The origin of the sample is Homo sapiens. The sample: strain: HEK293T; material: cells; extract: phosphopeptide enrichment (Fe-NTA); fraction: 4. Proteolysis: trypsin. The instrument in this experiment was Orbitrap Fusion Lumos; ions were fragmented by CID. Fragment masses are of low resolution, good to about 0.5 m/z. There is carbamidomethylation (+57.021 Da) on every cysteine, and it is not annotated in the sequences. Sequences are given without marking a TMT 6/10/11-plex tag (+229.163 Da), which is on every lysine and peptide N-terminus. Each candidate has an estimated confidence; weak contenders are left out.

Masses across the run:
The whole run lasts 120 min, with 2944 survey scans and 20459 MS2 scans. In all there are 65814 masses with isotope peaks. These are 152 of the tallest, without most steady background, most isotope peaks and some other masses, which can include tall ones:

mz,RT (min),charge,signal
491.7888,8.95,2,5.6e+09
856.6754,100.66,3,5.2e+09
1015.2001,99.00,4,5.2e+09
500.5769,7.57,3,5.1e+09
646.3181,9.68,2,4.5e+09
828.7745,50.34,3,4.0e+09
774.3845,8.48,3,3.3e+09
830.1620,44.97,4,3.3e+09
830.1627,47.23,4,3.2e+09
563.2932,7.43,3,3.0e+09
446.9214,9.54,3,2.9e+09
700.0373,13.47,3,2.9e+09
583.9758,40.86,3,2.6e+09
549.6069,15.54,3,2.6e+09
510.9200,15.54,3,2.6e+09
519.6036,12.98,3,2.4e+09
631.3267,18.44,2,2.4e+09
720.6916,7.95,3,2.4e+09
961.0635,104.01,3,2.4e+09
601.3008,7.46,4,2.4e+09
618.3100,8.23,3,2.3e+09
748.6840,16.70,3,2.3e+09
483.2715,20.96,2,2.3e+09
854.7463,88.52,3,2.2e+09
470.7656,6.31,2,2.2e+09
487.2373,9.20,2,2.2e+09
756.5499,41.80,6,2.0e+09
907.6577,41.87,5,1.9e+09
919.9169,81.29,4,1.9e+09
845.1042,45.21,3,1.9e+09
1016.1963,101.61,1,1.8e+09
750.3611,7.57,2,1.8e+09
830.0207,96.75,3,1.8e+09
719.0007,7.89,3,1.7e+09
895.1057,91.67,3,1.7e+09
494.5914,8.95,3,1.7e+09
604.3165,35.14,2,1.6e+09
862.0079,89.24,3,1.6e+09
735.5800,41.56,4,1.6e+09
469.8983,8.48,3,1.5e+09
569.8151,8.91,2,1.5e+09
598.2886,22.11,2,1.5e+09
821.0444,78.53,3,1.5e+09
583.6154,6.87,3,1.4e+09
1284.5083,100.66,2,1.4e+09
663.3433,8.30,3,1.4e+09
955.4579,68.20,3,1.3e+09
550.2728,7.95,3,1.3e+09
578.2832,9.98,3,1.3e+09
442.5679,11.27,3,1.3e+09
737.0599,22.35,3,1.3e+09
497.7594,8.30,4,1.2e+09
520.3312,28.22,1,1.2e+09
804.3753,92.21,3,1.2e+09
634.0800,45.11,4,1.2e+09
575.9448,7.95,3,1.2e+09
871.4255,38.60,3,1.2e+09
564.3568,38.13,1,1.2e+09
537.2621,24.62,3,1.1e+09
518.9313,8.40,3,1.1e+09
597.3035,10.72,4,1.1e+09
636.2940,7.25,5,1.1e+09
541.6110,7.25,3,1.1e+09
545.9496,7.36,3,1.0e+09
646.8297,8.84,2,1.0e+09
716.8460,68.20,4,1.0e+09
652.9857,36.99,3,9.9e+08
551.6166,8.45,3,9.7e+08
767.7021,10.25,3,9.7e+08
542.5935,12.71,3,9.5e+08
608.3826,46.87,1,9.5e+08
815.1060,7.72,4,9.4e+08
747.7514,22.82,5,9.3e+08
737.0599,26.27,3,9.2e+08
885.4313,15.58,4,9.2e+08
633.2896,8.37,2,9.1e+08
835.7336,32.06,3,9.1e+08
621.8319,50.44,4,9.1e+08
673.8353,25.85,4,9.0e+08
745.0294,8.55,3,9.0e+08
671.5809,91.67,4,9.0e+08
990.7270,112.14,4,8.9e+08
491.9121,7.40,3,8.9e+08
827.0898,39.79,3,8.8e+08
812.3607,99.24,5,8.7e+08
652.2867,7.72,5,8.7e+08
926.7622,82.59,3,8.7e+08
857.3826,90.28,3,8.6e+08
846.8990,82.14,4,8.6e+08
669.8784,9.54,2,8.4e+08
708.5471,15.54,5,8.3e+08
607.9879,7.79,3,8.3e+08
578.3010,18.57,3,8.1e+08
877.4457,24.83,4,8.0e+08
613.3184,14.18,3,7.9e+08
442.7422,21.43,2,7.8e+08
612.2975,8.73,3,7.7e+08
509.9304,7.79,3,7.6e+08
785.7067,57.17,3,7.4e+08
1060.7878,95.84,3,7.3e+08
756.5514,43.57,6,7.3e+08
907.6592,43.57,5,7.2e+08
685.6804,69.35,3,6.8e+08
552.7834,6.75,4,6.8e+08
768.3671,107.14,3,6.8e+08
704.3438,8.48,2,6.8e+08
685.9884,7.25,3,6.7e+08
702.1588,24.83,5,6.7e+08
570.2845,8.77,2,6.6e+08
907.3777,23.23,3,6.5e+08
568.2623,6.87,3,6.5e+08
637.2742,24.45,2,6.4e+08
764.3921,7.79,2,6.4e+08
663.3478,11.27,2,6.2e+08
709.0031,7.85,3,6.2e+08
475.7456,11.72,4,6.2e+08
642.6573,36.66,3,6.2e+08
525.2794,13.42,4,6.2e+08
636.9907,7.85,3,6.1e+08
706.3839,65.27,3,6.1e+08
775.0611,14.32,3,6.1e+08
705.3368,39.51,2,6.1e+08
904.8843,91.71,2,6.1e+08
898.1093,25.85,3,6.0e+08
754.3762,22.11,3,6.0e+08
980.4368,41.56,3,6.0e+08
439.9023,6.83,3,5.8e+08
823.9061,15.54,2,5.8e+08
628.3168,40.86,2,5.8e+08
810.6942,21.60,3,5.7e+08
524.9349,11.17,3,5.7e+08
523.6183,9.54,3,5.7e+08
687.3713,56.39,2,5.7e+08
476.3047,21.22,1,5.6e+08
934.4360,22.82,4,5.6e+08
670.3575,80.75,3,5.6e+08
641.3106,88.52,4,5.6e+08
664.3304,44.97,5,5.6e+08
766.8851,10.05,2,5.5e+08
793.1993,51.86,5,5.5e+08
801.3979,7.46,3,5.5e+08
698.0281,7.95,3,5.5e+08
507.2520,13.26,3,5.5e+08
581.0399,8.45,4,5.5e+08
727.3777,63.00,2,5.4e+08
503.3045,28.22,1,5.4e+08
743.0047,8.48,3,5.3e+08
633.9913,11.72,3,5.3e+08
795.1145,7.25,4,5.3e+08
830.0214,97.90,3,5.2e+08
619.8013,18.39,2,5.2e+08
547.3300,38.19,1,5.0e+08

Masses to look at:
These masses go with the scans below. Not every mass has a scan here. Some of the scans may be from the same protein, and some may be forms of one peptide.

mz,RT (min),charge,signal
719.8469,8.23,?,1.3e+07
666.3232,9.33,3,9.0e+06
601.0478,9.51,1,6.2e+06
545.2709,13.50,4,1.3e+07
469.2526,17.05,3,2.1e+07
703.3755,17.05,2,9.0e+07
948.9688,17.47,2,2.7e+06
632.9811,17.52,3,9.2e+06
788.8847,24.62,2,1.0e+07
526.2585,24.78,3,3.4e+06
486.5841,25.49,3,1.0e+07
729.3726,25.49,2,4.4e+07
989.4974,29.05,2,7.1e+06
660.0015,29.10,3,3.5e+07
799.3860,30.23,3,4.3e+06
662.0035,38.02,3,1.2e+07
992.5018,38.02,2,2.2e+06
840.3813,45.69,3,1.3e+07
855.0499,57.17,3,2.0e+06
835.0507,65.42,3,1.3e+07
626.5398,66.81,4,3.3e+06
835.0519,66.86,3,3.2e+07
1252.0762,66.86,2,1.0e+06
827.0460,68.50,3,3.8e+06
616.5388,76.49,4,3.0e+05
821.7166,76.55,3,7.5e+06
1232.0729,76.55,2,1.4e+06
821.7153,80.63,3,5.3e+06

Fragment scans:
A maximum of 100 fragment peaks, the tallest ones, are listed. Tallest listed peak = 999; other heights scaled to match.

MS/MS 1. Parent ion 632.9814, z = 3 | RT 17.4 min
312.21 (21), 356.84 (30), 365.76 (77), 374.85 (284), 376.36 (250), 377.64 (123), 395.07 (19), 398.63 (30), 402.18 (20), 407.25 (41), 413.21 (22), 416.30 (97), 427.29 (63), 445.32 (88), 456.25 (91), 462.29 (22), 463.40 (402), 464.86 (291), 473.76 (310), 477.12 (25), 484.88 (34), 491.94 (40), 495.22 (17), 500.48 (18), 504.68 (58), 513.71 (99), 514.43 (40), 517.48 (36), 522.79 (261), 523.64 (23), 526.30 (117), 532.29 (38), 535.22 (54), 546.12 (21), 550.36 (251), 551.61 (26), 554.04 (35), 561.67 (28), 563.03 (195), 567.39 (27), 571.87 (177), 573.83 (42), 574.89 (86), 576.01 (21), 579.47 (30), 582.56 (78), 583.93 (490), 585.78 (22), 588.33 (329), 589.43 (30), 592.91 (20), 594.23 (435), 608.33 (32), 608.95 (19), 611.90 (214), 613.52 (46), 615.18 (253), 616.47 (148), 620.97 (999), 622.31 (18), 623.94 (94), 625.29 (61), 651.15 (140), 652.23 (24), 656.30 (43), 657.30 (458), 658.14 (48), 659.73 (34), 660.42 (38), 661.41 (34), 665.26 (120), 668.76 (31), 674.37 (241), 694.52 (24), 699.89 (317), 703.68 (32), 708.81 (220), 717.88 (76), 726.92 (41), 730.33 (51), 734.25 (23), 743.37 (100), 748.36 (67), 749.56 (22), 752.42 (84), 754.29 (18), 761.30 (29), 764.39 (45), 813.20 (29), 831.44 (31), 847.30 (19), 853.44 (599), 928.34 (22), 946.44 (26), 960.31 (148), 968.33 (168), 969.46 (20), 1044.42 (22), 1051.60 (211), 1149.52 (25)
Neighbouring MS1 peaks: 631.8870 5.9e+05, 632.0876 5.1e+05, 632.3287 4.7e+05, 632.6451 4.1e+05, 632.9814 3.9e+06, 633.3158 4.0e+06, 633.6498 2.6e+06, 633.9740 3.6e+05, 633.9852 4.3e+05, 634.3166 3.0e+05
Peptide: SQPDPVDT[+79.9663]PTSSK - firm
Fragment ions: y9(2+) 620.97 | b6 853.44 | b4 657.30 | y2 463.40 | y7-H3PO4(2+) 473.76 | y5(2+) 374.85 | y7(2+) 522.79 | y3 550.36 | y1 376.36 | b10(2+) 674.37 | b11-H2O(2+) 708.81 | y9-H2O(2+) 611.90 | b8-H3PO4 1051.60 | y9-H3PO4(2+) 571.87 | b7 968.33 | y4 651.15 | b10-H2O(2+) 665.26 | b8-H3PO4(2+) 526.30 | y7-H2O(2+) 513.71 | y6-H3PO4(2+) 416.30 | b9(2+) 623.94 | y6-H2O(2+) 456.25 | b2 or y2-H2O 445.32 | b9-H3PO4(2+) 574.89 | b12-H2O(2+) 752.42 | y5 748.36 | b4+i 658.14 | y11(2+) 726.92 | y3-H2O 532.29 | y6-H3PO4 831.44 | y7-H3PO4 946.44 | b8 1149.52 | y4+i 652.23 | y5+i 749.56 | y7 1044.42 | b7+i 969.46

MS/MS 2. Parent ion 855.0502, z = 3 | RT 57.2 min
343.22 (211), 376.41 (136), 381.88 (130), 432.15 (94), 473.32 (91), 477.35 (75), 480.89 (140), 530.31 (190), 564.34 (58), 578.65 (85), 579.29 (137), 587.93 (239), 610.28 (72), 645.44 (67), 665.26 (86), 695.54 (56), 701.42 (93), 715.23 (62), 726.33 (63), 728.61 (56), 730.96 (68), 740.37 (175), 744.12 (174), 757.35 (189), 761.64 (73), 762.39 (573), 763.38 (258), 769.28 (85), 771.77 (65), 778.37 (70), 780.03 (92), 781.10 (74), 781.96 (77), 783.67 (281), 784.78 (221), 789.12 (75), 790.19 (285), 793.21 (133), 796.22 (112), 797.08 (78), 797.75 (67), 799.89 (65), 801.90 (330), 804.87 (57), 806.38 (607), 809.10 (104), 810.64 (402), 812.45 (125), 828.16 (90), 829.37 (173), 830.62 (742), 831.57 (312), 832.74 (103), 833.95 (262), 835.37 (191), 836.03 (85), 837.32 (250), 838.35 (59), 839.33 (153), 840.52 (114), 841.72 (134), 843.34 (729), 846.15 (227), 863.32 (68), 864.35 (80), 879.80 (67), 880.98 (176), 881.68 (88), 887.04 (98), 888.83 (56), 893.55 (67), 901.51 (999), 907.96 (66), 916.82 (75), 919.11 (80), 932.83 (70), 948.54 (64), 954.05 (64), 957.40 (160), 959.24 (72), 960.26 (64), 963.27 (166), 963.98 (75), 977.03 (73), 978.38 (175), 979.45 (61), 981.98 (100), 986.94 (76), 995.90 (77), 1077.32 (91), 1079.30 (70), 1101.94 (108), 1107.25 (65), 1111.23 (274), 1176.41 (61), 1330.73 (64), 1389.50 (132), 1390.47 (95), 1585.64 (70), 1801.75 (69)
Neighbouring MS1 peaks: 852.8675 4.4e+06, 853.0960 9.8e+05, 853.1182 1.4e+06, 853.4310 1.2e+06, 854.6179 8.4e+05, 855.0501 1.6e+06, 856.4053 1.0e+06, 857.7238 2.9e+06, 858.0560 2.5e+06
Peptide: IPCDS[+79.9663]PQS[+79.9663]DPVDTPTSTK - firm
Fragment ions: b13(2+) 901.51 | y5 762.39 | b12-H3PO4(2+) 801.90 | y17(2+) 1111.23 | y5+i 763.38 | y9(2+) 587.93 | b1 343.22 | y7 978.38 | y1 376.41 | y13(2+) or b12-H2O(2+) 841.72 | b11(2+) or y12(2+) 793.21 | b9 1389.50 | y5(2+) 381.88 | y17-H2O(2+) 1101.94 | b9+i 1390.47 | y6(2+) 432.15 | y8 1077.32 | y4 665.26 | b5-H2O 864.35 | y2 477.35 | b11 1585.64 | b13 1801.75 | y6 863.32 | y10(2+) 645.44 | b7 1107.25 | b4 715.23 | b8-H3PO4 1176.41 | y3 564.34

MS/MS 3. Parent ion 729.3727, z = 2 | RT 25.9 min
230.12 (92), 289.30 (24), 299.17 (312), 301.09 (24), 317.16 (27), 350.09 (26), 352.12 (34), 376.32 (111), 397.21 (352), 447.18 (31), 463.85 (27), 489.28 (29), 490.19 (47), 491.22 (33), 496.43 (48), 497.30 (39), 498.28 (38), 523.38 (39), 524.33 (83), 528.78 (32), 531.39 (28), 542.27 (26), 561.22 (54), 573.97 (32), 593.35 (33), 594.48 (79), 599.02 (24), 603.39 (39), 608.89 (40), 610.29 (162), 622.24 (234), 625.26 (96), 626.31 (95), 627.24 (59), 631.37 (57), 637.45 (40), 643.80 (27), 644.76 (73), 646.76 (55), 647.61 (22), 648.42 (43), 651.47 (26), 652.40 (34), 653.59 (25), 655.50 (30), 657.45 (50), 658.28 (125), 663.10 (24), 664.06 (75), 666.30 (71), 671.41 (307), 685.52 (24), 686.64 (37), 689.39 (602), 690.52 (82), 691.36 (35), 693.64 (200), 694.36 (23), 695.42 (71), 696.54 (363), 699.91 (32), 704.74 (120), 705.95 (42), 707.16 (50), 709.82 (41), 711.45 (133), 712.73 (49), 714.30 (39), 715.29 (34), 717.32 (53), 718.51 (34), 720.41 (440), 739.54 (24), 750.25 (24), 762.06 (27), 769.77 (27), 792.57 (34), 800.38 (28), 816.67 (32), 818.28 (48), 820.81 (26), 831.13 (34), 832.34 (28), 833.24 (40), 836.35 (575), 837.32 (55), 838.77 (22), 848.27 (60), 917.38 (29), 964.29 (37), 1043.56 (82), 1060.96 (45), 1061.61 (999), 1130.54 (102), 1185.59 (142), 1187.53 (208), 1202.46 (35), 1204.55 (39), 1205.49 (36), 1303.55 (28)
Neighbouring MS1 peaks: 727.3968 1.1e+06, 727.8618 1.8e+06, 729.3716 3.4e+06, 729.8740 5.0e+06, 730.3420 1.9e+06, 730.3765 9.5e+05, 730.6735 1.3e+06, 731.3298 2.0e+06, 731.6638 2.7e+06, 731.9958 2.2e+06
Peptide: S[+79.9663]PQPESFK - firm
Fragment ions: y7 1061.61 | y5 836.35 | prec-H2O(2+) 720.41 | b1 397.21 | b3 622.24 | y3 610.29 | y1 376.32 | b3-H3PO4 524.33 | y7-H2O 1043.56 | y2 523.38 | y3-NH3 593.35 | b6-H2O 917.38

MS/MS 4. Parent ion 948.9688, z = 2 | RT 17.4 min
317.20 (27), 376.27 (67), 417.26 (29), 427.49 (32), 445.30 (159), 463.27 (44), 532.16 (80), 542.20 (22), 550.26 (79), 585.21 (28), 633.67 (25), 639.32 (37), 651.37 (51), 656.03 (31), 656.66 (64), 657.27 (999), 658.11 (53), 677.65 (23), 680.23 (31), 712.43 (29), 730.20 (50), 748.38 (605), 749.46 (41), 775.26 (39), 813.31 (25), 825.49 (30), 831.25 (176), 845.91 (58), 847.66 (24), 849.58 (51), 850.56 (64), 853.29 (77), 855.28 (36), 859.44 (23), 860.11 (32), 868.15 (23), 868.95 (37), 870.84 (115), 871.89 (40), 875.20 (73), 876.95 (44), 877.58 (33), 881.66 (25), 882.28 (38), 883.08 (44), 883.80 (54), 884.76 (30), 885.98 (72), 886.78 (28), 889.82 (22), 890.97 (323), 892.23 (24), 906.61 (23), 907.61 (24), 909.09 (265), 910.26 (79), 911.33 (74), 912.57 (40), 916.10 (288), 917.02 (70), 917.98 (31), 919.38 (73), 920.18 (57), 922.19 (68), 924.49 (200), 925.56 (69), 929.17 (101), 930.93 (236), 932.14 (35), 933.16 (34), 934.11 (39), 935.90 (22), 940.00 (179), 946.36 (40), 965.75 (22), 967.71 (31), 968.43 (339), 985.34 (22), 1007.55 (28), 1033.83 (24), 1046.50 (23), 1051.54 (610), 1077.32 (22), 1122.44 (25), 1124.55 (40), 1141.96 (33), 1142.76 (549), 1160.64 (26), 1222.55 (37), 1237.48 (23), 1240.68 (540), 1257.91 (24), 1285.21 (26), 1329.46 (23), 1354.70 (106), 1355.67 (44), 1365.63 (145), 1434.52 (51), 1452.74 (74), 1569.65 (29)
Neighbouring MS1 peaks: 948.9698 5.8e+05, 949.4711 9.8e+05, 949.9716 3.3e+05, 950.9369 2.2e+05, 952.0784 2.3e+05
Same neutral mass as scan 1, in a different charge state and at about the same time. Shared peaks include scan 1's b4, b6, b7, y1, y2, y3, y4 and y5.
Peptide: SQPDPVDT[+79.9663]PTSSK - firm
Fragment ions: b4 657.27 | b8-H3PO4 1051.54 | y5 748.38 | y9-H3PO4 1142.76 | y9 1240.68 | b7 968.43 | prec-H2O(2+) 940.00 | y6-H3PO4 831.25 | b2 445.30 | y11-H3PO4 1354.70 | y6 929.17 | y3-H2O 532.16 | y3 550.26 | b6 853.29 | y11 1452.74 | y1 376.27 | b4+i 658.11 | y4 651.37 | y2 463.27 | y5+i 749.46 | y7-H3PO4 946.36 | y9-H2O 1222.55 | b4-H2O 639.32 | a2 417.26 | b1 317.20 | b10-H2O 1329.46 | b3 542.20

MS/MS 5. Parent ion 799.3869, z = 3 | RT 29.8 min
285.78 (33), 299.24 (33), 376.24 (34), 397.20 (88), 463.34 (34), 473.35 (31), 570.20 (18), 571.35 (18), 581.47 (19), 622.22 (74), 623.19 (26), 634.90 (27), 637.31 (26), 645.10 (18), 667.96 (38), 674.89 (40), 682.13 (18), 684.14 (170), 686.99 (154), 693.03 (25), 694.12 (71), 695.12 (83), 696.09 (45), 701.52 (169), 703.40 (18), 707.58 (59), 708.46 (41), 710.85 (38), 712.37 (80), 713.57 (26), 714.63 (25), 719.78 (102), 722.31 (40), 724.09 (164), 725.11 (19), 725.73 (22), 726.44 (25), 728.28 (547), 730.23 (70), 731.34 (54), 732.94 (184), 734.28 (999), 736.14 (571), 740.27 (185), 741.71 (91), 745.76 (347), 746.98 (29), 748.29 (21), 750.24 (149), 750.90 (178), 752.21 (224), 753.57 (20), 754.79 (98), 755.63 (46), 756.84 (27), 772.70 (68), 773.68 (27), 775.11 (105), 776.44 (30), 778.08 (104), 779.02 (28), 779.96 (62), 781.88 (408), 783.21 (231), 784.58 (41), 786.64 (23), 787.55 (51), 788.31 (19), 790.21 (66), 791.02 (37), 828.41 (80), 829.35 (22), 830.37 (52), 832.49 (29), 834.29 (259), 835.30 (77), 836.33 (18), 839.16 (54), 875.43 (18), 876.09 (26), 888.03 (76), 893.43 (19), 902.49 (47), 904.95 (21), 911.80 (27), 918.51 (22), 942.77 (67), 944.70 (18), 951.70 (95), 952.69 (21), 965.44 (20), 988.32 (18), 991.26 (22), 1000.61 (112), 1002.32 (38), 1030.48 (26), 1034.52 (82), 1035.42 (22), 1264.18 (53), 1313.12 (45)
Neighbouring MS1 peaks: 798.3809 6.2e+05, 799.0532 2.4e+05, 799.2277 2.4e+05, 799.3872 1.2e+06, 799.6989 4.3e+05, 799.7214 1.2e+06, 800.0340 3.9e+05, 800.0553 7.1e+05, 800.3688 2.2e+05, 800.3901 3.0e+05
Peptide: S[+79.9663]PQPDPVKT[+79.9663]PTS[+79.9663]SK - fair; alternatively S[+79.9663]PQPDPVKT[+79.9663]PT[+79.9663]SSK - speculative; alternatively S[+79.9663]PQPDPVKT[+79.9663]PTSS[+79.9663]K - speculative
Fragment ions, taking the likeliest candidate: b9-H3PO4(2+) 736.14 | y9(2+) 781.88 | b5 834.29 | y9-H3PO4(2+) 732.94 | y7(2+) 684.14 | y13(2+) 1000.61 | y13-H3PO4(2+) or y12(2+) 951.70 | b1 397.20 | y5 828.41 | y11(2+) 888.03 | b3 622.22 | b10-H3PO4(2+) 784.58 | y1 376.24 | y2 463.34 | b3+i 623.19 | b7 1030.48 | y5+i 829.35 | b12-H3PO4(2+) 918.51

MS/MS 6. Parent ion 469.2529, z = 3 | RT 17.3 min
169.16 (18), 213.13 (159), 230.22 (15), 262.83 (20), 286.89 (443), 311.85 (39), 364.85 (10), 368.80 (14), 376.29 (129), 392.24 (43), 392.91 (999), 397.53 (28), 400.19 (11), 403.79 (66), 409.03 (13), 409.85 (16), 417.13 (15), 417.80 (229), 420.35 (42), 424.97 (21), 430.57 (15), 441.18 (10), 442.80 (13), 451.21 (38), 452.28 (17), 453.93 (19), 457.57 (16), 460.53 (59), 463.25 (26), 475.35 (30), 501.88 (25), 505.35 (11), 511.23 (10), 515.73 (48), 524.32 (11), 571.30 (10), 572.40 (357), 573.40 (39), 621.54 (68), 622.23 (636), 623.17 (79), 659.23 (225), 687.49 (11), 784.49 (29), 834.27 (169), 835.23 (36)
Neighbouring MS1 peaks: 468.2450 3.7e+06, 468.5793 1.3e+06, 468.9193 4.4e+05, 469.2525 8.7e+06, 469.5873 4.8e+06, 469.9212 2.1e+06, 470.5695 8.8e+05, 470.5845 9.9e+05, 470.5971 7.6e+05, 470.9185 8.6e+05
Peptide: S[+79.9663]PQPDPVK - firm
Fragment ions: y5(2+) 392.91 | b3 622.23 | y3(2+) 286.89 | y3 572.40 | b5(2+) 417.80 | b5 834.27 | y1 376.29 | b3+i 623.17 | b7(2+) 515.73 | y3+i 573.40 | b5+i 835.23 | y2 475.35 | y5 784.49 | prec-H2O(3+) 463.25 | b3-H3PO4 524.32

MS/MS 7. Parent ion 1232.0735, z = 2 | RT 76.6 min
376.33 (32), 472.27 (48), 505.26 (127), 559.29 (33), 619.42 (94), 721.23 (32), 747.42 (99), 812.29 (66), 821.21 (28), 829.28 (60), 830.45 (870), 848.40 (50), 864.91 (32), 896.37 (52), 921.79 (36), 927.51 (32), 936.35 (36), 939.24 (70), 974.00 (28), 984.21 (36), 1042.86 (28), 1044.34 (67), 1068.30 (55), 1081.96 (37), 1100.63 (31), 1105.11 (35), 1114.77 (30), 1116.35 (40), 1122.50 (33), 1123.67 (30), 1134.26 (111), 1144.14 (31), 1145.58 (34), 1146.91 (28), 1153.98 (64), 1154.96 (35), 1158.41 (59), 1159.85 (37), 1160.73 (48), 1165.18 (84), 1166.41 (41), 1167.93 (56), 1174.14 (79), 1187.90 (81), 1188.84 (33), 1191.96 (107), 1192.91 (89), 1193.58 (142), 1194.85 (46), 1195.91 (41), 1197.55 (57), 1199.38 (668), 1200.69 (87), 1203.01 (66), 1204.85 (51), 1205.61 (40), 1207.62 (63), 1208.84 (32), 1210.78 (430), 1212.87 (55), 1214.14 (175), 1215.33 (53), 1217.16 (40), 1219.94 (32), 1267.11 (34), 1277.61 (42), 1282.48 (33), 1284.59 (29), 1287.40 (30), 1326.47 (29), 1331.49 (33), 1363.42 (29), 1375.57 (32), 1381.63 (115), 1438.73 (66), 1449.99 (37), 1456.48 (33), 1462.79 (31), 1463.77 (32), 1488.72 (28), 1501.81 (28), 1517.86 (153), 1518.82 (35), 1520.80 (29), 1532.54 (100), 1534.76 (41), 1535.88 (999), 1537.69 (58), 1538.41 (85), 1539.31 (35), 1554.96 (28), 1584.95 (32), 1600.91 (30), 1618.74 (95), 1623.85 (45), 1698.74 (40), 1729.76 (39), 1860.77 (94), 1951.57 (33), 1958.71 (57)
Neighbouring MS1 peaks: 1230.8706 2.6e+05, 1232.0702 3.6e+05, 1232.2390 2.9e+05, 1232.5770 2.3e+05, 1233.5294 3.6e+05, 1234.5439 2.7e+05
Peptide: ELFQT[+79.9663]PGPSEESMTDEK - firm
Fragment ions: y12 1535.88 | b5-H3PO4 830.45 | y12-H2O 1517.86 | y2 505.26 | y10 1381.63 | b4 747.42 | y13-H3PO4 1618.74 | b3 619.42 | b15-H3PO4 1860.77 | y11 1438.73 | y8 1197.55 | b15 1958.71 | b2 472.27 | y13-H2O 1698.74 | b6-H3PO4 927.51 | y1 376.33 | y9 1284.59

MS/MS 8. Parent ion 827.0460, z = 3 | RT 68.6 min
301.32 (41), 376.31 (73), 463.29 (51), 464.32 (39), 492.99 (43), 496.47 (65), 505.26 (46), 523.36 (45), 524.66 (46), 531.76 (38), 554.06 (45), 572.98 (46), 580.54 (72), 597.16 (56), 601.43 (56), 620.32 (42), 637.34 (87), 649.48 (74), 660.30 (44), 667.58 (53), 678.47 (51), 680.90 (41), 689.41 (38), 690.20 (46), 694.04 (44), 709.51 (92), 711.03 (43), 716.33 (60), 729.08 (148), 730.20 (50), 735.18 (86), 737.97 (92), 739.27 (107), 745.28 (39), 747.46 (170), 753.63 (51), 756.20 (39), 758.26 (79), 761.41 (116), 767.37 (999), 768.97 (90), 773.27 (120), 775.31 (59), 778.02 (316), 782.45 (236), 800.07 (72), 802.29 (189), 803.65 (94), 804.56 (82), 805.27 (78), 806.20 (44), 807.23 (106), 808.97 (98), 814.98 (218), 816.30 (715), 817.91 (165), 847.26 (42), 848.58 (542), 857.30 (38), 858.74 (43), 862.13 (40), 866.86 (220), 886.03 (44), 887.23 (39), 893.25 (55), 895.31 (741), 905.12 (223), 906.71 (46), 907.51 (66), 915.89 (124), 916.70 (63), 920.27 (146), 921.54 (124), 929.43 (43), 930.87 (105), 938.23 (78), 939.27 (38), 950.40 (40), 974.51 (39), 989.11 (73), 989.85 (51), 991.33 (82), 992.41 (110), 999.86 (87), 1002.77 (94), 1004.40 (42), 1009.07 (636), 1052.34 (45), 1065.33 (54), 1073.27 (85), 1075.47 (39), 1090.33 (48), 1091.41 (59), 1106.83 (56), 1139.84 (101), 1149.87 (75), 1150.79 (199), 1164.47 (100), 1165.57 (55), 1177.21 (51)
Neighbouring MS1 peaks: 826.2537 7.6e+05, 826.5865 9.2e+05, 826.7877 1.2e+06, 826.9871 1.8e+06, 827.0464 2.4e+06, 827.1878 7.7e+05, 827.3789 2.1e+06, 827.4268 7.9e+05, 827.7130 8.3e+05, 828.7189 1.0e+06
Peptide: ELFQTPGPSEES[+79.9663]M[+15.9949]TDEK - tentative; alternatively ELFQTPGPSEESM[+15.9949]T[+79.9663]DEK - speculative; alternatively ELFQTPGPS[+79.9663]EESM[+15.9949]TDEK - speculative
Fragment ions, taking the likeliest candidate: y12-H3PO4(2+) or y11(2+) 767.37 | y12(2+) 816.30 | b5 848.58 | y13(2+) 866.86 | b4 747.46 | y13-H3PO4(2+) 817.91 | b14-H2O(2+) 921.54 | y10(2+) 739.27 | y14(2+) or b14(2+) 930.87 | y7 1164.47 | y1 376.31 | y7+i 1165.57 | y2 505.26 | y3 620.32

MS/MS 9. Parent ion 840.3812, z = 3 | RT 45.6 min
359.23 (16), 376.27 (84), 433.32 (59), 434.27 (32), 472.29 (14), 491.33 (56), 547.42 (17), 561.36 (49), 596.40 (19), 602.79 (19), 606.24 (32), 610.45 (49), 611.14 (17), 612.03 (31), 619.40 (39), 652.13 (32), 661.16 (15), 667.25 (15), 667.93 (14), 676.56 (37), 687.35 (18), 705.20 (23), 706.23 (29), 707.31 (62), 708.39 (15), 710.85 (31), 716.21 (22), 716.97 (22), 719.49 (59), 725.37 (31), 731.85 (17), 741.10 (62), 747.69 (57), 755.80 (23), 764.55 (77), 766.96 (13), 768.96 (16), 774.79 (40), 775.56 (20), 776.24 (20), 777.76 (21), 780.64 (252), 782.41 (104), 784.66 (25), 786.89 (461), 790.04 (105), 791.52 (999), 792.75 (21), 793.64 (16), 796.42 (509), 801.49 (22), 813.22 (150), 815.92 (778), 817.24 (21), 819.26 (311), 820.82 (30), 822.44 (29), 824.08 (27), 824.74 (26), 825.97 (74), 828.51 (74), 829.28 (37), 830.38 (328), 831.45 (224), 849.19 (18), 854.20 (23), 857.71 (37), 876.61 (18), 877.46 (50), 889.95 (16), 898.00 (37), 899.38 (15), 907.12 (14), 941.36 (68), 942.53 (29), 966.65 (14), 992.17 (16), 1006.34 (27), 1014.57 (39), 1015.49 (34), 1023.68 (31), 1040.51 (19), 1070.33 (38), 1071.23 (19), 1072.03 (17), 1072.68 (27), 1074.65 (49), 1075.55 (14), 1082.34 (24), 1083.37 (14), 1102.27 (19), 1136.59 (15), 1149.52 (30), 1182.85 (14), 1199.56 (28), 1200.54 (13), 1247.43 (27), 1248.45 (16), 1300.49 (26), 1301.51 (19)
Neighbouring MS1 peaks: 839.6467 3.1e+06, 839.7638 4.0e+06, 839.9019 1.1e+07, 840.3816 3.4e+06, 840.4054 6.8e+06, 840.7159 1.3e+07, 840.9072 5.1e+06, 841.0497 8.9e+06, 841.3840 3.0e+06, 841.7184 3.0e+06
Peptide: ELFQT[+79.9663]PGHTEESM[+15.9949]TDDK - firm
Fragment ions: y12(2+) 796.42 | b5-H3PO4 830.38 | b11-H2O(2+) 780.64 | b5-H3PO4+i 831.45 | b11(2+) 790.04 | y1 376.27 | y6 941.36 | b11-H3PO4(2+) 741.10 | y4 707.31 | y2 491.33 | b8-H3PO4(2+) 561.36 | b8(2+) 610.45 | b3 619.40 | b10-H3PO4(2+) 676.56 | y3 606.24 | b10(2+) 725.37 | b16-H3PO4(2+) 1023.68 | b9-H3PO4(2+) 612.03 | y6+i 942.53 | y8 1199.56 | y9 1300.49 | b12-H3PO4(2+) 784.66 | y9+i 1301.51 | y4+i 708.39 | y8+i 1200.54

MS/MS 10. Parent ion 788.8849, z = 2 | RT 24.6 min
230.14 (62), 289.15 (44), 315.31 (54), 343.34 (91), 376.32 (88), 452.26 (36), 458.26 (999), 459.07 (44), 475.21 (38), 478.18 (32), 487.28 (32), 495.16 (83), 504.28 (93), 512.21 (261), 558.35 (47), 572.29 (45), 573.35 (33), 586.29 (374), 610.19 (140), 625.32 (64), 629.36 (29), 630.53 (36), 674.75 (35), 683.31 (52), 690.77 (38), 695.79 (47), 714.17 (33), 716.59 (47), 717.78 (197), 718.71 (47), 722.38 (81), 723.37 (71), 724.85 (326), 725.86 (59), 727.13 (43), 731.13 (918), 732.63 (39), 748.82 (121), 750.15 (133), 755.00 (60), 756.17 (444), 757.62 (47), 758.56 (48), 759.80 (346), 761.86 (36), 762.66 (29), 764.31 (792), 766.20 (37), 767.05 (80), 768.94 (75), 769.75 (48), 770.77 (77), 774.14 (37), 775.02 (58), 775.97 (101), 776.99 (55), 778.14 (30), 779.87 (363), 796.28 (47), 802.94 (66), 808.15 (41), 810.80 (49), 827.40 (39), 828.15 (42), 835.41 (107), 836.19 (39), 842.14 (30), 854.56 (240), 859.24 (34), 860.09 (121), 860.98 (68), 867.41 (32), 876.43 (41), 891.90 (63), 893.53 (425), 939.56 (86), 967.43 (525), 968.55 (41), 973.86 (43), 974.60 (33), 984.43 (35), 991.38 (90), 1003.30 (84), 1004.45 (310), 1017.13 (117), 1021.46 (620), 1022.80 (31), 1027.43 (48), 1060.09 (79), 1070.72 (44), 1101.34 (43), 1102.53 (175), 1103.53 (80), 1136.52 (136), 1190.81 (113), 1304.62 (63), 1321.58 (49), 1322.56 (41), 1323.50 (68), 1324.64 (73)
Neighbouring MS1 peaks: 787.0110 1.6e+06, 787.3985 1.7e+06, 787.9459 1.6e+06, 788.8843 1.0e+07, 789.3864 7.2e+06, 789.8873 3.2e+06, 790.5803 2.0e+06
Peptide: LDQPGNLPGS[+79.9663]NR - firm
Fragment ions: b2 458.26 | y10-H3PO4 1021.46 | b7 967.43 | y9-H3PO4 893.53 | b3 586.29 | prec-H2O(2+) 779.87 | y5-H3PO4 512.21 | b6 854.56 | y5 610.19 | y11-H3PO4 1136.52 | b1 343.34 | y9 991.38 | y4-H2O 495.16 | b5-H2O 722.38 | y6-H3PO4 625.32 | b11-H3PO4 1304.62 | a1 315.31 | b4 683.31 | a3 558.35 | y8-H3PO4 796.28 | b2+i 459.07 | y2 289.15 | b7+i 968.55 | y8-H2O 876.43

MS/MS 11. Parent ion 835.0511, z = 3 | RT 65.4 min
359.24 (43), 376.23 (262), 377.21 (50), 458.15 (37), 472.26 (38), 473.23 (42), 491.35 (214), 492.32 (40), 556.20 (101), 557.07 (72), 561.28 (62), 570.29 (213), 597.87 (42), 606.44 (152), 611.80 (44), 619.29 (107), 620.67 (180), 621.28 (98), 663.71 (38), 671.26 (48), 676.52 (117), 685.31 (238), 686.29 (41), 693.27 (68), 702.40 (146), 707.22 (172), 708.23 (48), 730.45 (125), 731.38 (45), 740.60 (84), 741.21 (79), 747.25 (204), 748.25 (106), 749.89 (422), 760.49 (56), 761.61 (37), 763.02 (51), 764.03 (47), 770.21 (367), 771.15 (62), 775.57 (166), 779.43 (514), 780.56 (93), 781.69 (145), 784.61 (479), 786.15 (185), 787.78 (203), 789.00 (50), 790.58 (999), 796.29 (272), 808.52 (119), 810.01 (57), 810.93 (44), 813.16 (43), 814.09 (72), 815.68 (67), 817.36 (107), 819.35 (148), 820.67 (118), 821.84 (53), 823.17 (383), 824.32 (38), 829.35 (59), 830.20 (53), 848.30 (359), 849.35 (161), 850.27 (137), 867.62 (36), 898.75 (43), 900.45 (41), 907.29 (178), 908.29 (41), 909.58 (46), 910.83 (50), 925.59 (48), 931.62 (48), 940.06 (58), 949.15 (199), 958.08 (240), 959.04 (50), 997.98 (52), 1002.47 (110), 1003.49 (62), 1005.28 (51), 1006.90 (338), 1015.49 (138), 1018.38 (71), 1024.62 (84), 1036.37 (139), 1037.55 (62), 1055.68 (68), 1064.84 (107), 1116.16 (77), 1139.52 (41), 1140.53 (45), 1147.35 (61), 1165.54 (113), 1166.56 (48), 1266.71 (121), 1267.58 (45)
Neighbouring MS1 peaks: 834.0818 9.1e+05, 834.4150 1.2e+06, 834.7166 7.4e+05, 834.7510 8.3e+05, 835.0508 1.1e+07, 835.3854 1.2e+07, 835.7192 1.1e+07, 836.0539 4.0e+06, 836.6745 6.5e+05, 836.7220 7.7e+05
Against scan 9, this peptide measures about 15.99 Da lighter. Recurring here: that scan's b3, y1, y2, y3 and y4.
Peptide: ELFQTPGHTEES[+79.9663]MTDDK - good
Fragment ions: y12-H3PO4(2+) or y11(2+) 779.43 | b12-H3PO4(2+) 784.61 | b11(2+) 749.89 | b5 848.30 | b15(2+) 1006.90 | y1 376.23 | b15-H3PO4(2+) 958.08 | b10(2+) 685.31 | y2 491.35 | b8(2+) 570.29 | b4 747.25 | b9(2+) 620.67 | y6-H3PO4 907.29 | y4 707.22 | b5+i 849.35 | y3 606.44 | y10-H3PO4(2+) 702.40 | y7-H3PO4 1036.37 | b16-H3PO4(2+) 1015.49 | b7 1002.47 | b3 619.29 | b4+i 748.25 | b7+i 1003.49 | y7-H3PO4+i 1037.55 | y6 1005.28 | y1+i 377.21 | y4+i 708.23 | b8 1139.52 | y6-H3PO4+i 908.29 | b14-H3PO4(2+) 900.45 | y2+i 492.32 | b2 472.26

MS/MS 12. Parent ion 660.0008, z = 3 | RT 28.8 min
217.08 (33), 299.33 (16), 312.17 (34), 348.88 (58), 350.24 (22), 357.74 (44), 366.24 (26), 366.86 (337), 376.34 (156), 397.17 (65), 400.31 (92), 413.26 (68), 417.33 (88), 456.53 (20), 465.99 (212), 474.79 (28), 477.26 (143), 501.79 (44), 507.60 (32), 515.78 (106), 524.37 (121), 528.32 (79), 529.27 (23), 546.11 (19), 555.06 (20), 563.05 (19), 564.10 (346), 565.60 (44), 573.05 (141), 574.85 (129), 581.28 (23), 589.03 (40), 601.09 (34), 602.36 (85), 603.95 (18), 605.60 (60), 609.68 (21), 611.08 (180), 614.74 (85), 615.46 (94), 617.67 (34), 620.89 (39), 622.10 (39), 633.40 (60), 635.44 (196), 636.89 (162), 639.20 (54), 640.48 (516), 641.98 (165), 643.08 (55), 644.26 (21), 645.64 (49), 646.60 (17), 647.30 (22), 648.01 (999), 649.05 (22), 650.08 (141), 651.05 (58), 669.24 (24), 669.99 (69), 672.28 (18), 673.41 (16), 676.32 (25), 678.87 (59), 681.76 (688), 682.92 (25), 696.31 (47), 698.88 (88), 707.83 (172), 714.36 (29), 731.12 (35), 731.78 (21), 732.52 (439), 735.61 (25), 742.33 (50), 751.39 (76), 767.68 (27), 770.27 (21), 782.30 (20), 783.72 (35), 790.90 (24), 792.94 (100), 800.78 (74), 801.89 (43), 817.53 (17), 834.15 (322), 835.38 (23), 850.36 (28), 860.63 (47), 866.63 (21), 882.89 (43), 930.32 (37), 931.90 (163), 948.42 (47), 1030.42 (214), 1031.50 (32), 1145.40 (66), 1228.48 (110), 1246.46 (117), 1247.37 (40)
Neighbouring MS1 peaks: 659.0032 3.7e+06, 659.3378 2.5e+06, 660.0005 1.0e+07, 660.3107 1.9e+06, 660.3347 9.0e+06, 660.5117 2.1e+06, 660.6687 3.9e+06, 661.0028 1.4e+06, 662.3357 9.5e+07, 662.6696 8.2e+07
Peptide: S[+79.9663]PQPDPVDTPASTK - firm
Fragment ions: y5 732.52 | y3 or b8-H2O(2+) 564.10 | y5(2+) 366.86 | b5 834.15 | b7 1030.42 | y4 635.44 | b11(2+) 707.83 | y1 376.34 | y2 477.26 | y9(2+) or b8(2+) 573.05 | b9-H3PO4(2+) 574.85 | b9 1246.46 | b9-H2O 1228.48 | b13-H2O(2+) 792.94 | y6(2+) or b6-H3PO4(2+) 417.33 | b11-H2O(2+) 698.88 | b9-H2O(2+) 614.74 | b8 1145.40 | b1 397.17 | y11(2+) 678.87 | y7 948.42 | b9+i 1247.37 | b7+i 1031.50 | y5-H2O 714.36 | y7(2+) 474.79

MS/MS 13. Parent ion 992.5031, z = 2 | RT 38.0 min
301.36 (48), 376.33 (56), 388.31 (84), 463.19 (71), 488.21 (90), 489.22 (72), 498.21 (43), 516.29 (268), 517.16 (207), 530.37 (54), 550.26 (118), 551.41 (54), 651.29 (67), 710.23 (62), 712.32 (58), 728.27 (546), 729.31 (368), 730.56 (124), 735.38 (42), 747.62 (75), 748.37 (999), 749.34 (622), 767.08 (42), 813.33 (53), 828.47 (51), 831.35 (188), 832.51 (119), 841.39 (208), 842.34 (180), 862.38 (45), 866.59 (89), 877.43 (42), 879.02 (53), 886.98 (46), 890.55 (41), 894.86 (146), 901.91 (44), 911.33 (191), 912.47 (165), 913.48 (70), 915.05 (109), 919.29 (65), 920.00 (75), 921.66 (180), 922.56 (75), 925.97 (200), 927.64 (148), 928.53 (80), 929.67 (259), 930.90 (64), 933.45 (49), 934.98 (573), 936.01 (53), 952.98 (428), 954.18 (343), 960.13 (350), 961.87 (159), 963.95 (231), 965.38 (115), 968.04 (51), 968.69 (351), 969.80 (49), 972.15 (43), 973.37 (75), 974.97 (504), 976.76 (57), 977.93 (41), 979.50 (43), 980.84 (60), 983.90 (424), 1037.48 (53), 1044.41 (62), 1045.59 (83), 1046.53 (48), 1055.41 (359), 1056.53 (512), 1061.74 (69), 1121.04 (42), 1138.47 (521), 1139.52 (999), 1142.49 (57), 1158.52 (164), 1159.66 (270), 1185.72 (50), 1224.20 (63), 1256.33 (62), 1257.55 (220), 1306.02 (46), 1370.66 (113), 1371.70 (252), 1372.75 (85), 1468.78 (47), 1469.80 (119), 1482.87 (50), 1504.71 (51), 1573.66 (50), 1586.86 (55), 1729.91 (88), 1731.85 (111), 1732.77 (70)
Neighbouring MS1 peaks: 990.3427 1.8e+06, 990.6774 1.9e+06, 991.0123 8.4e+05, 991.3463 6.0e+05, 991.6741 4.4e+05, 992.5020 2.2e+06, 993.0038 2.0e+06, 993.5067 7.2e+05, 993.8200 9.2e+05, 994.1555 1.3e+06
Peptide: ASQPDLVDT[+79.9663]PTSSK - good
Fragment ions: y5 748.37 | y5+i 749.34 | b5 728.27 | b9-H3PO4 1138.47 | prec-H2O(2+) 983.90 | b8 1055.41 | b3 516.29 | y6 929.67 | y10 1371.70 | b6 841.39 | y6-H2O 911.33 | y6-H3PO4 831.35 | y9-H3PO4 1158.52 | y6-H3PO4+i 832.51 | y3 550.26 | y11-H3PO4 1370.66 | a3 488.21 | y10+i 1372.75 | b2 388.31 | y8-H3PO4 1045.59 | y2 463.19 | y4 651.29 | y7 1044.41 | b5-H2O 710.23 | y1 376.33 | y3+i 551.41 | a6 813.33 | b8-H2O 1037.48 | b12-NH3 1504.71 | y8-H3PO4+i 1046.53 | y11 1468.78 | b3-H2O 498.21

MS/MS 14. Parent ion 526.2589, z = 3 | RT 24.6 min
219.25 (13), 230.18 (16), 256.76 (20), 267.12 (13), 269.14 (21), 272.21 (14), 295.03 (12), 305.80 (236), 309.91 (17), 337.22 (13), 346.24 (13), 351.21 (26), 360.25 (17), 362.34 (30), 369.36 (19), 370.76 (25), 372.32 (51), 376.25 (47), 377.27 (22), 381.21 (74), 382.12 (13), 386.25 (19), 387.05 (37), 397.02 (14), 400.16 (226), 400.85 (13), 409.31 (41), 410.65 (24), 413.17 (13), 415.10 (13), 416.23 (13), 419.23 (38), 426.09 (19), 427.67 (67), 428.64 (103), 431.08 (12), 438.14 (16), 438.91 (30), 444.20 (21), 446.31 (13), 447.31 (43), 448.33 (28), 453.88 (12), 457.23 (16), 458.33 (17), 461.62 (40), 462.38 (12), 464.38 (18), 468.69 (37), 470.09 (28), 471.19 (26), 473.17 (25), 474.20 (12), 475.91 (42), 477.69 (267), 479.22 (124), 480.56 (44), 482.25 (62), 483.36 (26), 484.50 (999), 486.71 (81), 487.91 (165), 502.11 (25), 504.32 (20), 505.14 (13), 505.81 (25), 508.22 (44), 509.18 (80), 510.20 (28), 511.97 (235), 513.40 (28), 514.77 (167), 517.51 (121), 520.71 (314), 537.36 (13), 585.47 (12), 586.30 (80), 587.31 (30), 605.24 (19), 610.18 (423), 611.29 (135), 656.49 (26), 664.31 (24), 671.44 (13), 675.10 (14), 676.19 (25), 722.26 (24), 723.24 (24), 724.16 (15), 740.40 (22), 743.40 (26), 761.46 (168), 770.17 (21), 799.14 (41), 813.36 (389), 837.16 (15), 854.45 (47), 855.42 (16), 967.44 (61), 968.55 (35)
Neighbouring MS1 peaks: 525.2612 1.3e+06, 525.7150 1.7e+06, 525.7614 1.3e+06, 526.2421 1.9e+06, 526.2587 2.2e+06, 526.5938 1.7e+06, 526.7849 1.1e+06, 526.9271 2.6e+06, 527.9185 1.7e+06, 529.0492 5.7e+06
Same neutral mass as scan 10, in a different charge state and at about the same time. Recurring here: that scan's b3, b6, b7 and y5.
Peptide: LDQPGNLPGS[+79.9663]NR - firm
Fragment ions: b7(2+) 484.50 | y5 610.18 | y5(2+) 305.80 | y5+i 611.29 | b3 586.30 | b7 967.44 | b6 854.45 | b7+i 968.55 | b3+i 587.31 | b5 740.40 | b6+i 855.42

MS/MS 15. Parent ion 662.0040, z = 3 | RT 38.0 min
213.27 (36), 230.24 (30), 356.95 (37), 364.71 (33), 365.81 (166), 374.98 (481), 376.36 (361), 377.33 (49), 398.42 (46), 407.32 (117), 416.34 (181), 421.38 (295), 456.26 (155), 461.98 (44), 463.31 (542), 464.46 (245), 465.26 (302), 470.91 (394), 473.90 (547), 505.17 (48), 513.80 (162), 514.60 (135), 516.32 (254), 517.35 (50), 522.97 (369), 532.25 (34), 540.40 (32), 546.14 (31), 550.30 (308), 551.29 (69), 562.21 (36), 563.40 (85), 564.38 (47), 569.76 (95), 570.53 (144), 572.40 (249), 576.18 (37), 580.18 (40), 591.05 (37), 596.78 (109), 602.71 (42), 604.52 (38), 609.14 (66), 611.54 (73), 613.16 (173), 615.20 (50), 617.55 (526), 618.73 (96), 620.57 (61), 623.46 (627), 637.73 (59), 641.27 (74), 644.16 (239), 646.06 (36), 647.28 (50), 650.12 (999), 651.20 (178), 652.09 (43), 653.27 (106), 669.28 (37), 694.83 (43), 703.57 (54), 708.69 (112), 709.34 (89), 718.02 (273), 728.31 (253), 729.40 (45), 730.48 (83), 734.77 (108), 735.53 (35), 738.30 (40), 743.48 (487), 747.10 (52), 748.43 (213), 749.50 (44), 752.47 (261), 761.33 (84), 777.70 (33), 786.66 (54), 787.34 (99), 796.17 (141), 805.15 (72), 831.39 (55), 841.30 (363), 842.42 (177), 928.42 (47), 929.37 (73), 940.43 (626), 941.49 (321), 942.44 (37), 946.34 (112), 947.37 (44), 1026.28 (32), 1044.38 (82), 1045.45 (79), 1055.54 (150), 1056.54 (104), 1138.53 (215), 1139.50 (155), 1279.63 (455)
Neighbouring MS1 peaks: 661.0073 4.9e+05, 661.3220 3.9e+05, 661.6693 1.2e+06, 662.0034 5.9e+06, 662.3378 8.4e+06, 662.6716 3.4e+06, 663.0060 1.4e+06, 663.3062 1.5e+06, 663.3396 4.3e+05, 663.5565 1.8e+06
Same neutral mass as scan 13, at another charge and at about the same time. Recurring here: that scan's b6, b8, y1, y2, y3, y5, y6 and y7.
Peptide: ASQPDLVDT[+79.9663]PTSSK - firm
Fragment ions: b7 940.43 | y7-H3PO4(2+) 473.90 | y2 463.31 | y5(2+) 374.98 | b7(2+) 470.91 | y7(2+) 522.97 | b6 841.30 | y1 376.36 | b7+i 941.49 | y3 550.30 | y6(2+) 465.26 | b6(2+) 421.38 | b11(2+) 718.02 | b12-H2O(2+) 752.47 | b3 516.32 | b5 728.31 | y8(2+) 572.40 | b9-H3PO4 1138.53 | y5 748.43 | y6-H3PO4(2+) 416.34 | b4 613.16 | y7-H2O(2+) 513.80 | b9-H3PO4+i 1139.50 | b8 1055.54 | y11(2+) 734.77 | b8+i 1056.54 | b9-H3PO4(2+) 569.76 | y8-H2O(2+) 563.40 | b12(2+) 761.33 | y5-H2O 730.48 | y7 1044.38 | y6 929.37 | y3+i 551.29 | y6-H3PO4 831.39 | b3+i 517.35 | y1+i 377.33 | b5+i 729.40 | y5+i 749.50 | y3-H2O 532.25

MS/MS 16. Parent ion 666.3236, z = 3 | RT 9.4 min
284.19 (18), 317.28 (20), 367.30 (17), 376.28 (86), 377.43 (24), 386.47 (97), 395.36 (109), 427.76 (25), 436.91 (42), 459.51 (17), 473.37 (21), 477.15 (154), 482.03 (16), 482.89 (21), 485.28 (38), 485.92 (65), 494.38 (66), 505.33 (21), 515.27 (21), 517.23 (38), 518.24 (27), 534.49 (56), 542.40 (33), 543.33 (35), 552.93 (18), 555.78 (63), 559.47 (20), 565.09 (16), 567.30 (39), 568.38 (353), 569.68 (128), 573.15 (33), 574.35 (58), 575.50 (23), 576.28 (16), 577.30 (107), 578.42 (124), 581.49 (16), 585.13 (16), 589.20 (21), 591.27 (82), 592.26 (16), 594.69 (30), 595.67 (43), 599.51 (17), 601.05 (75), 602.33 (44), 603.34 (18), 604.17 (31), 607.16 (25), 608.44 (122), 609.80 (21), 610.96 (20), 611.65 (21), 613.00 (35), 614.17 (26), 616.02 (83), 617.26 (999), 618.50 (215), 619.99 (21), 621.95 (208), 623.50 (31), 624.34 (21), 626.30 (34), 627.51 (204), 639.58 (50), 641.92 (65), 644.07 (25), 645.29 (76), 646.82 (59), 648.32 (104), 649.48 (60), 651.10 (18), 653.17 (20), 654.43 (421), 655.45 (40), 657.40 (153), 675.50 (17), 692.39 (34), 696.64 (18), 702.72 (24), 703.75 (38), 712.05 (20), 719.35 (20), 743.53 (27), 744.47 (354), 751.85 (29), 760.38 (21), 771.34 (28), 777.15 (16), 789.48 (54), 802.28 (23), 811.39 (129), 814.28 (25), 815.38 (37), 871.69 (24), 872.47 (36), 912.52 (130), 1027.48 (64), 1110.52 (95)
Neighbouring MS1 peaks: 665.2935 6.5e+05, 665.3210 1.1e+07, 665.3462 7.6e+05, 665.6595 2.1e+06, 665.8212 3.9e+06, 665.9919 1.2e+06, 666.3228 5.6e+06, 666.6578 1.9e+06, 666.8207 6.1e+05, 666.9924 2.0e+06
Peptide: SPQSDPADT[+79.9663]PTNTK - firm
Fragment ions: b5 744.47 | y9(2+) 627.51 | y2 477.15 | b7 912.52 | b13(2+) 811.39 | y8-H2O(2+) 569.68 | y9-H3PO4(2+) 578.42 | y5(2+) 395.36 | b9-H3PO4 1110.52 | y1 376.28 | y3 591.27 | b8 1027.48 | y5 789.48 | y6-H3PO4 872.47 | y4 692.39 | b3 542.40 | y1+i 377.43 | b1 317.28 | y3+i 592.26

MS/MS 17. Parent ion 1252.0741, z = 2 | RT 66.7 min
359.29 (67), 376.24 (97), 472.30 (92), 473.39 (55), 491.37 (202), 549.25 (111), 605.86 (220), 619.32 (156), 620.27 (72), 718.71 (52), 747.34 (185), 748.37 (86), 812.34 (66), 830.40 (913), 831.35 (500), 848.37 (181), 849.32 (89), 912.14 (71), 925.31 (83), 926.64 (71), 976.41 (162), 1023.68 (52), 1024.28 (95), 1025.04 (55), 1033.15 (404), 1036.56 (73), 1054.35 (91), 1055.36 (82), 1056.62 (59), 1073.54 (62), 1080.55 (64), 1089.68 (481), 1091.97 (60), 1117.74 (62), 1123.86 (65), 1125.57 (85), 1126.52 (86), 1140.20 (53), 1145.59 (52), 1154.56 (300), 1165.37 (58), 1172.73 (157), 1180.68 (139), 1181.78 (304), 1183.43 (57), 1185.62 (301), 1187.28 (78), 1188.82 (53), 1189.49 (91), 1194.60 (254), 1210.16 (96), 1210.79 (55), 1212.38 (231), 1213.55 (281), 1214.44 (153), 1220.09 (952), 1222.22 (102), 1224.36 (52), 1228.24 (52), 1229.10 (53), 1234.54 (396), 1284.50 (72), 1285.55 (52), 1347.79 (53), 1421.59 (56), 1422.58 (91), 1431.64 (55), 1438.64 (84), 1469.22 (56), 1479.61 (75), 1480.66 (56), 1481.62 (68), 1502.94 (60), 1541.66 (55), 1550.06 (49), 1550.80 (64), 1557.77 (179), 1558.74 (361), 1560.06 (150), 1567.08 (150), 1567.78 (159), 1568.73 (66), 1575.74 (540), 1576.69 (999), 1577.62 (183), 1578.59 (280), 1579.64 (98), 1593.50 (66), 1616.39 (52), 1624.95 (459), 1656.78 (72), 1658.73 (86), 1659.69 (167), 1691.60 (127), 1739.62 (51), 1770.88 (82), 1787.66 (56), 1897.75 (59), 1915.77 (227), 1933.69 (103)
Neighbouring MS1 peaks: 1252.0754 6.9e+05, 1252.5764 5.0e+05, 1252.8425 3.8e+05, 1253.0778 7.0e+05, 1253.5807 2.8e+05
Same neutral mass as scan 11, at another charge. A modification may sit on another residue here, which would move the fragments between the two sites. The peaks in common include that scan's b2, b3, b4, y1 and y2.
Peptide: ELFQT[+79.9663]PGHTEESMTDDK - good
Fragment ions: b5-H3PO4 830.40 | y12 1575.74 | b5-H3PO4+i 831.35 | b11 1578.59 | y2 491.37 | b4 747.34 | b12-H3PO4 1567.78 | b3 619.32 | y15-H3PO4 1933.69 | b11+i 1579.64 | y1 376.24 | b2 472.30 | y7 1054.35 | y13-H3PO4 1658.73 | b4+i 748.37 | y6 925.31 | y7-H2O 1036.56 | b3+i 620.27 | y9 1284.50 | b12-H3PO4+i 1568.73 | b14 1897.75 | y8-H2O 1165.37 | y8 1183.43 | b10-H2O 1431.64 | y9+i 1285.55 | y13-NH3 1739.62

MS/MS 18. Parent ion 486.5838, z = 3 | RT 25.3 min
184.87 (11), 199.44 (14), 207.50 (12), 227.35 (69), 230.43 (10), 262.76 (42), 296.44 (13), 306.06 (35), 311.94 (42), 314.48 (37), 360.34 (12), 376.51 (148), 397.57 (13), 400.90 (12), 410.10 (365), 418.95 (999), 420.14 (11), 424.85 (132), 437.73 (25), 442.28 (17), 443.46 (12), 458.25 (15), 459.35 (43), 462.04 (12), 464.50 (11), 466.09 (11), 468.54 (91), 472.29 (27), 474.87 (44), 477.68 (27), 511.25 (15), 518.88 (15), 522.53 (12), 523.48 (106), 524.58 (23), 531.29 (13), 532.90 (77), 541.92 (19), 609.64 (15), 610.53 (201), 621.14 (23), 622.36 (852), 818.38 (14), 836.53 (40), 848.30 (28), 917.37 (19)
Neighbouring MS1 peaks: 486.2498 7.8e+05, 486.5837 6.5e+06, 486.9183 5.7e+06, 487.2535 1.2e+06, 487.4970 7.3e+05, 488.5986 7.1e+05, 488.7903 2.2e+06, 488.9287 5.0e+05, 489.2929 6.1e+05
The same neutral mass as scan 3, at another charge. Shared peaks include that scan's b3, y1, y2, y3 and y5.
Peptide: S[+79.9663]PQPESFK - firm
Fragment ions: y5(2+) 418.95 | b3 622.36 | y5-H2O(2+) 410.10 | y3 610.53 | y1 376.51 | b5(2+) 424.85 | y2 523.48 | b6(2+) 468.54 | b7-H2O(2+) 532.90 | b6-H2O(2+) 459.35 | y5 836.53 | y3(2+) 306.06 | b5 848.30 | y2+i 524.58

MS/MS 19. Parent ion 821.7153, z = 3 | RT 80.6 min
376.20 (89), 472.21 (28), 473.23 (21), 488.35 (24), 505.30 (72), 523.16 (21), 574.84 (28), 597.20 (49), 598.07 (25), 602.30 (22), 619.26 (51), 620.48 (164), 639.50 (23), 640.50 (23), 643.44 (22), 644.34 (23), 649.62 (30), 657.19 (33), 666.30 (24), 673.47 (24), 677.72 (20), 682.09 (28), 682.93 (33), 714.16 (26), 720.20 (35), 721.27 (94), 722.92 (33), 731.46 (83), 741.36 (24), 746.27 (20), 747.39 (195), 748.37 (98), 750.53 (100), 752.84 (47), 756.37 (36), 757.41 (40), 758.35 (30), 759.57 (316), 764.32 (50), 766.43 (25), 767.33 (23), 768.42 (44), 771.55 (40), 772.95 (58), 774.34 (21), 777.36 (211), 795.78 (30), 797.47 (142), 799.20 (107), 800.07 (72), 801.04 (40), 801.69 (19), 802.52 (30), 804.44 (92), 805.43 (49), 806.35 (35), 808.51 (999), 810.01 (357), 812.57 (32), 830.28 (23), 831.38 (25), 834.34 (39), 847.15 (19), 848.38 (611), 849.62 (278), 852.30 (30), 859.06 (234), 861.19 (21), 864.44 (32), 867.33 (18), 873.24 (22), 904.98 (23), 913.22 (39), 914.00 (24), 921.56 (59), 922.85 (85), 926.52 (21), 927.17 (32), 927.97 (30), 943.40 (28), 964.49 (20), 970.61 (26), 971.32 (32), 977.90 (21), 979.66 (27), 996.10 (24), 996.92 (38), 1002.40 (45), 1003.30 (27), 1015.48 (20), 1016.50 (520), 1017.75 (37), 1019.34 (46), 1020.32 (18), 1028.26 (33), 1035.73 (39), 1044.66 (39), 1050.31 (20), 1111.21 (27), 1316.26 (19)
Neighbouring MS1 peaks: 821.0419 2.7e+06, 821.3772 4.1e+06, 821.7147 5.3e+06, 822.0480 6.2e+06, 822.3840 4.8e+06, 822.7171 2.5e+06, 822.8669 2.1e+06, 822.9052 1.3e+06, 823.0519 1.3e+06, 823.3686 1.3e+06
The same neutral mass as scan 7, at another charge, but 4 min later. A modification may sit on another residue here, which would move the fragments between the two sites. Shared peaks include that scan's b2, b3, b4, y1 and y2.
Peptide: ELFQTPGPSEES[+79.9663]MTDEK - good
Fragment ions: y12(2+) 808.51 | b5 848.38 | y13-H3PO4(2+) 810.01 | y11(2+) or y12-H3PO4(2+) 759.57 | y13(2+) 859.06 | b4 747.39 | y3 620.48 | b12-H2O(2+) 797.47 | y12-H2O(2+) 799.20 | b4+i 748.37 | y4 721.27 | y1 376.20 | y14(2+) or b14(2+) 922.85 | y10(2+) 731.46 | y2 505.30 | b3 619.26 | y6 1019.34 | y5-H2O 834.34 | y5 852.30 | b2 472.21 | b5-NH3 831.38 | y6+i 1020.32

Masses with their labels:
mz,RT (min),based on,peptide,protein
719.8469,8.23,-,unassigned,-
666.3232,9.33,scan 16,SPQSDPADT[+79.9663]PTNTK,MKI67
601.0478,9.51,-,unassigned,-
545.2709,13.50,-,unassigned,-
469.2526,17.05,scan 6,S[+79.9663]PQPDPVK,MKI67
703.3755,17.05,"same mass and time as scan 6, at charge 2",S[+79.9663]PQPDPVK,MKI67
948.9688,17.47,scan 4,SQPDPVDT[+79.9663]PTSSK,MKI67
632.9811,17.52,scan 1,SQPDPVDT[+79.9663]PTSSK,MKI67
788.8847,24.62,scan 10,LDQPGNLPGS[+79.9663]NR,MKI67
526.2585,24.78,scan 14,LDQPGNLPGS[+79.9663]NR,MKI67
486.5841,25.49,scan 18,S[+79.9663]PQPESFK,MKI67
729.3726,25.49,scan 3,S[+79.9663]PQPESFK,MKI67
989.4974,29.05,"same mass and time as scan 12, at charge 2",S[+79.9663]PQPDPVDTPASTK,MKI67
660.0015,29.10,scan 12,S[+79.9663]PQPDPVDTPASTK,MKI67
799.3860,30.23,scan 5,S[+79.9663]PQPDPVKT[+79.9663]PTS[+79.9663]SK (site uncertain),MKI67
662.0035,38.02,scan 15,ASQPDLVDT[+79.9663]PTSSK,MKI67
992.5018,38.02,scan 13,ASQPDLVDT[+79.9663]PTSSK,MKI67
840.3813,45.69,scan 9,ELFQT[+79.9663]PGHTEESM[+15.9949]TDDK,MKI67
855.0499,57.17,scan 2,IPCDS[+79.9663]PQS[+79.9663]DPVDTPTSTK,MKI67
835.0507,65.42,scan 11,ELFQTPGHTEES[+79.9663]MTDDK,MKI67
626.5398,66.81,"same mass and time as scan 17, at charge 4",ELFQT[+79.9663]PGHTEESMTDDK,MKI67
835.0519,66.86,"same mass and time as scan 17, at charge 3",ELFQT[+79.9663]PGHTEESMTDDK,MKI67
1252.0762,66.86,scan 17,ELFQT[+79.9663]PGHTEESMTDDK,MKI67
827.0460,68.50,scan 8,ELFQTPGPSEES[+79.9663]M[+15.9949]TDEK (site uncertain),MKI67
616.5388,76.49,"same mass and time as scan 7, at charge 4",ELFQT[+79.9663]PGPSEESMTDEK,MKI67
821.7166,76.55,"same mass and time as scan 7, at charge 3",ELFQT[+79.9663]PGPSEESMTDEK,MKI67
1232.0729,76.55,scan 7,ELFQT[+79.9663]PGPSEESMTDEK,MKI67
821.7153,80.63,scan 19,ELFQTPGPSEES[+79.9663]MTDEK,MKI67

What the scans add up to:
- Scans 1, 2, 3, 4, 5, 6, 7, 8, 9, 10, 11, 12, 13, 14, 15, 16, 17, 18 and 19: 11 peptides of Proliferation marker protein Ki-67 (MKI67, P46013). These scans cover residues 1107-1123, 1249-1266, 1496-1508, 1739-1752, 1806-1817, 1861-1874, 1959-1975, 1983-1996, 2344-2357 and 2466-2473 of its 3256 residues.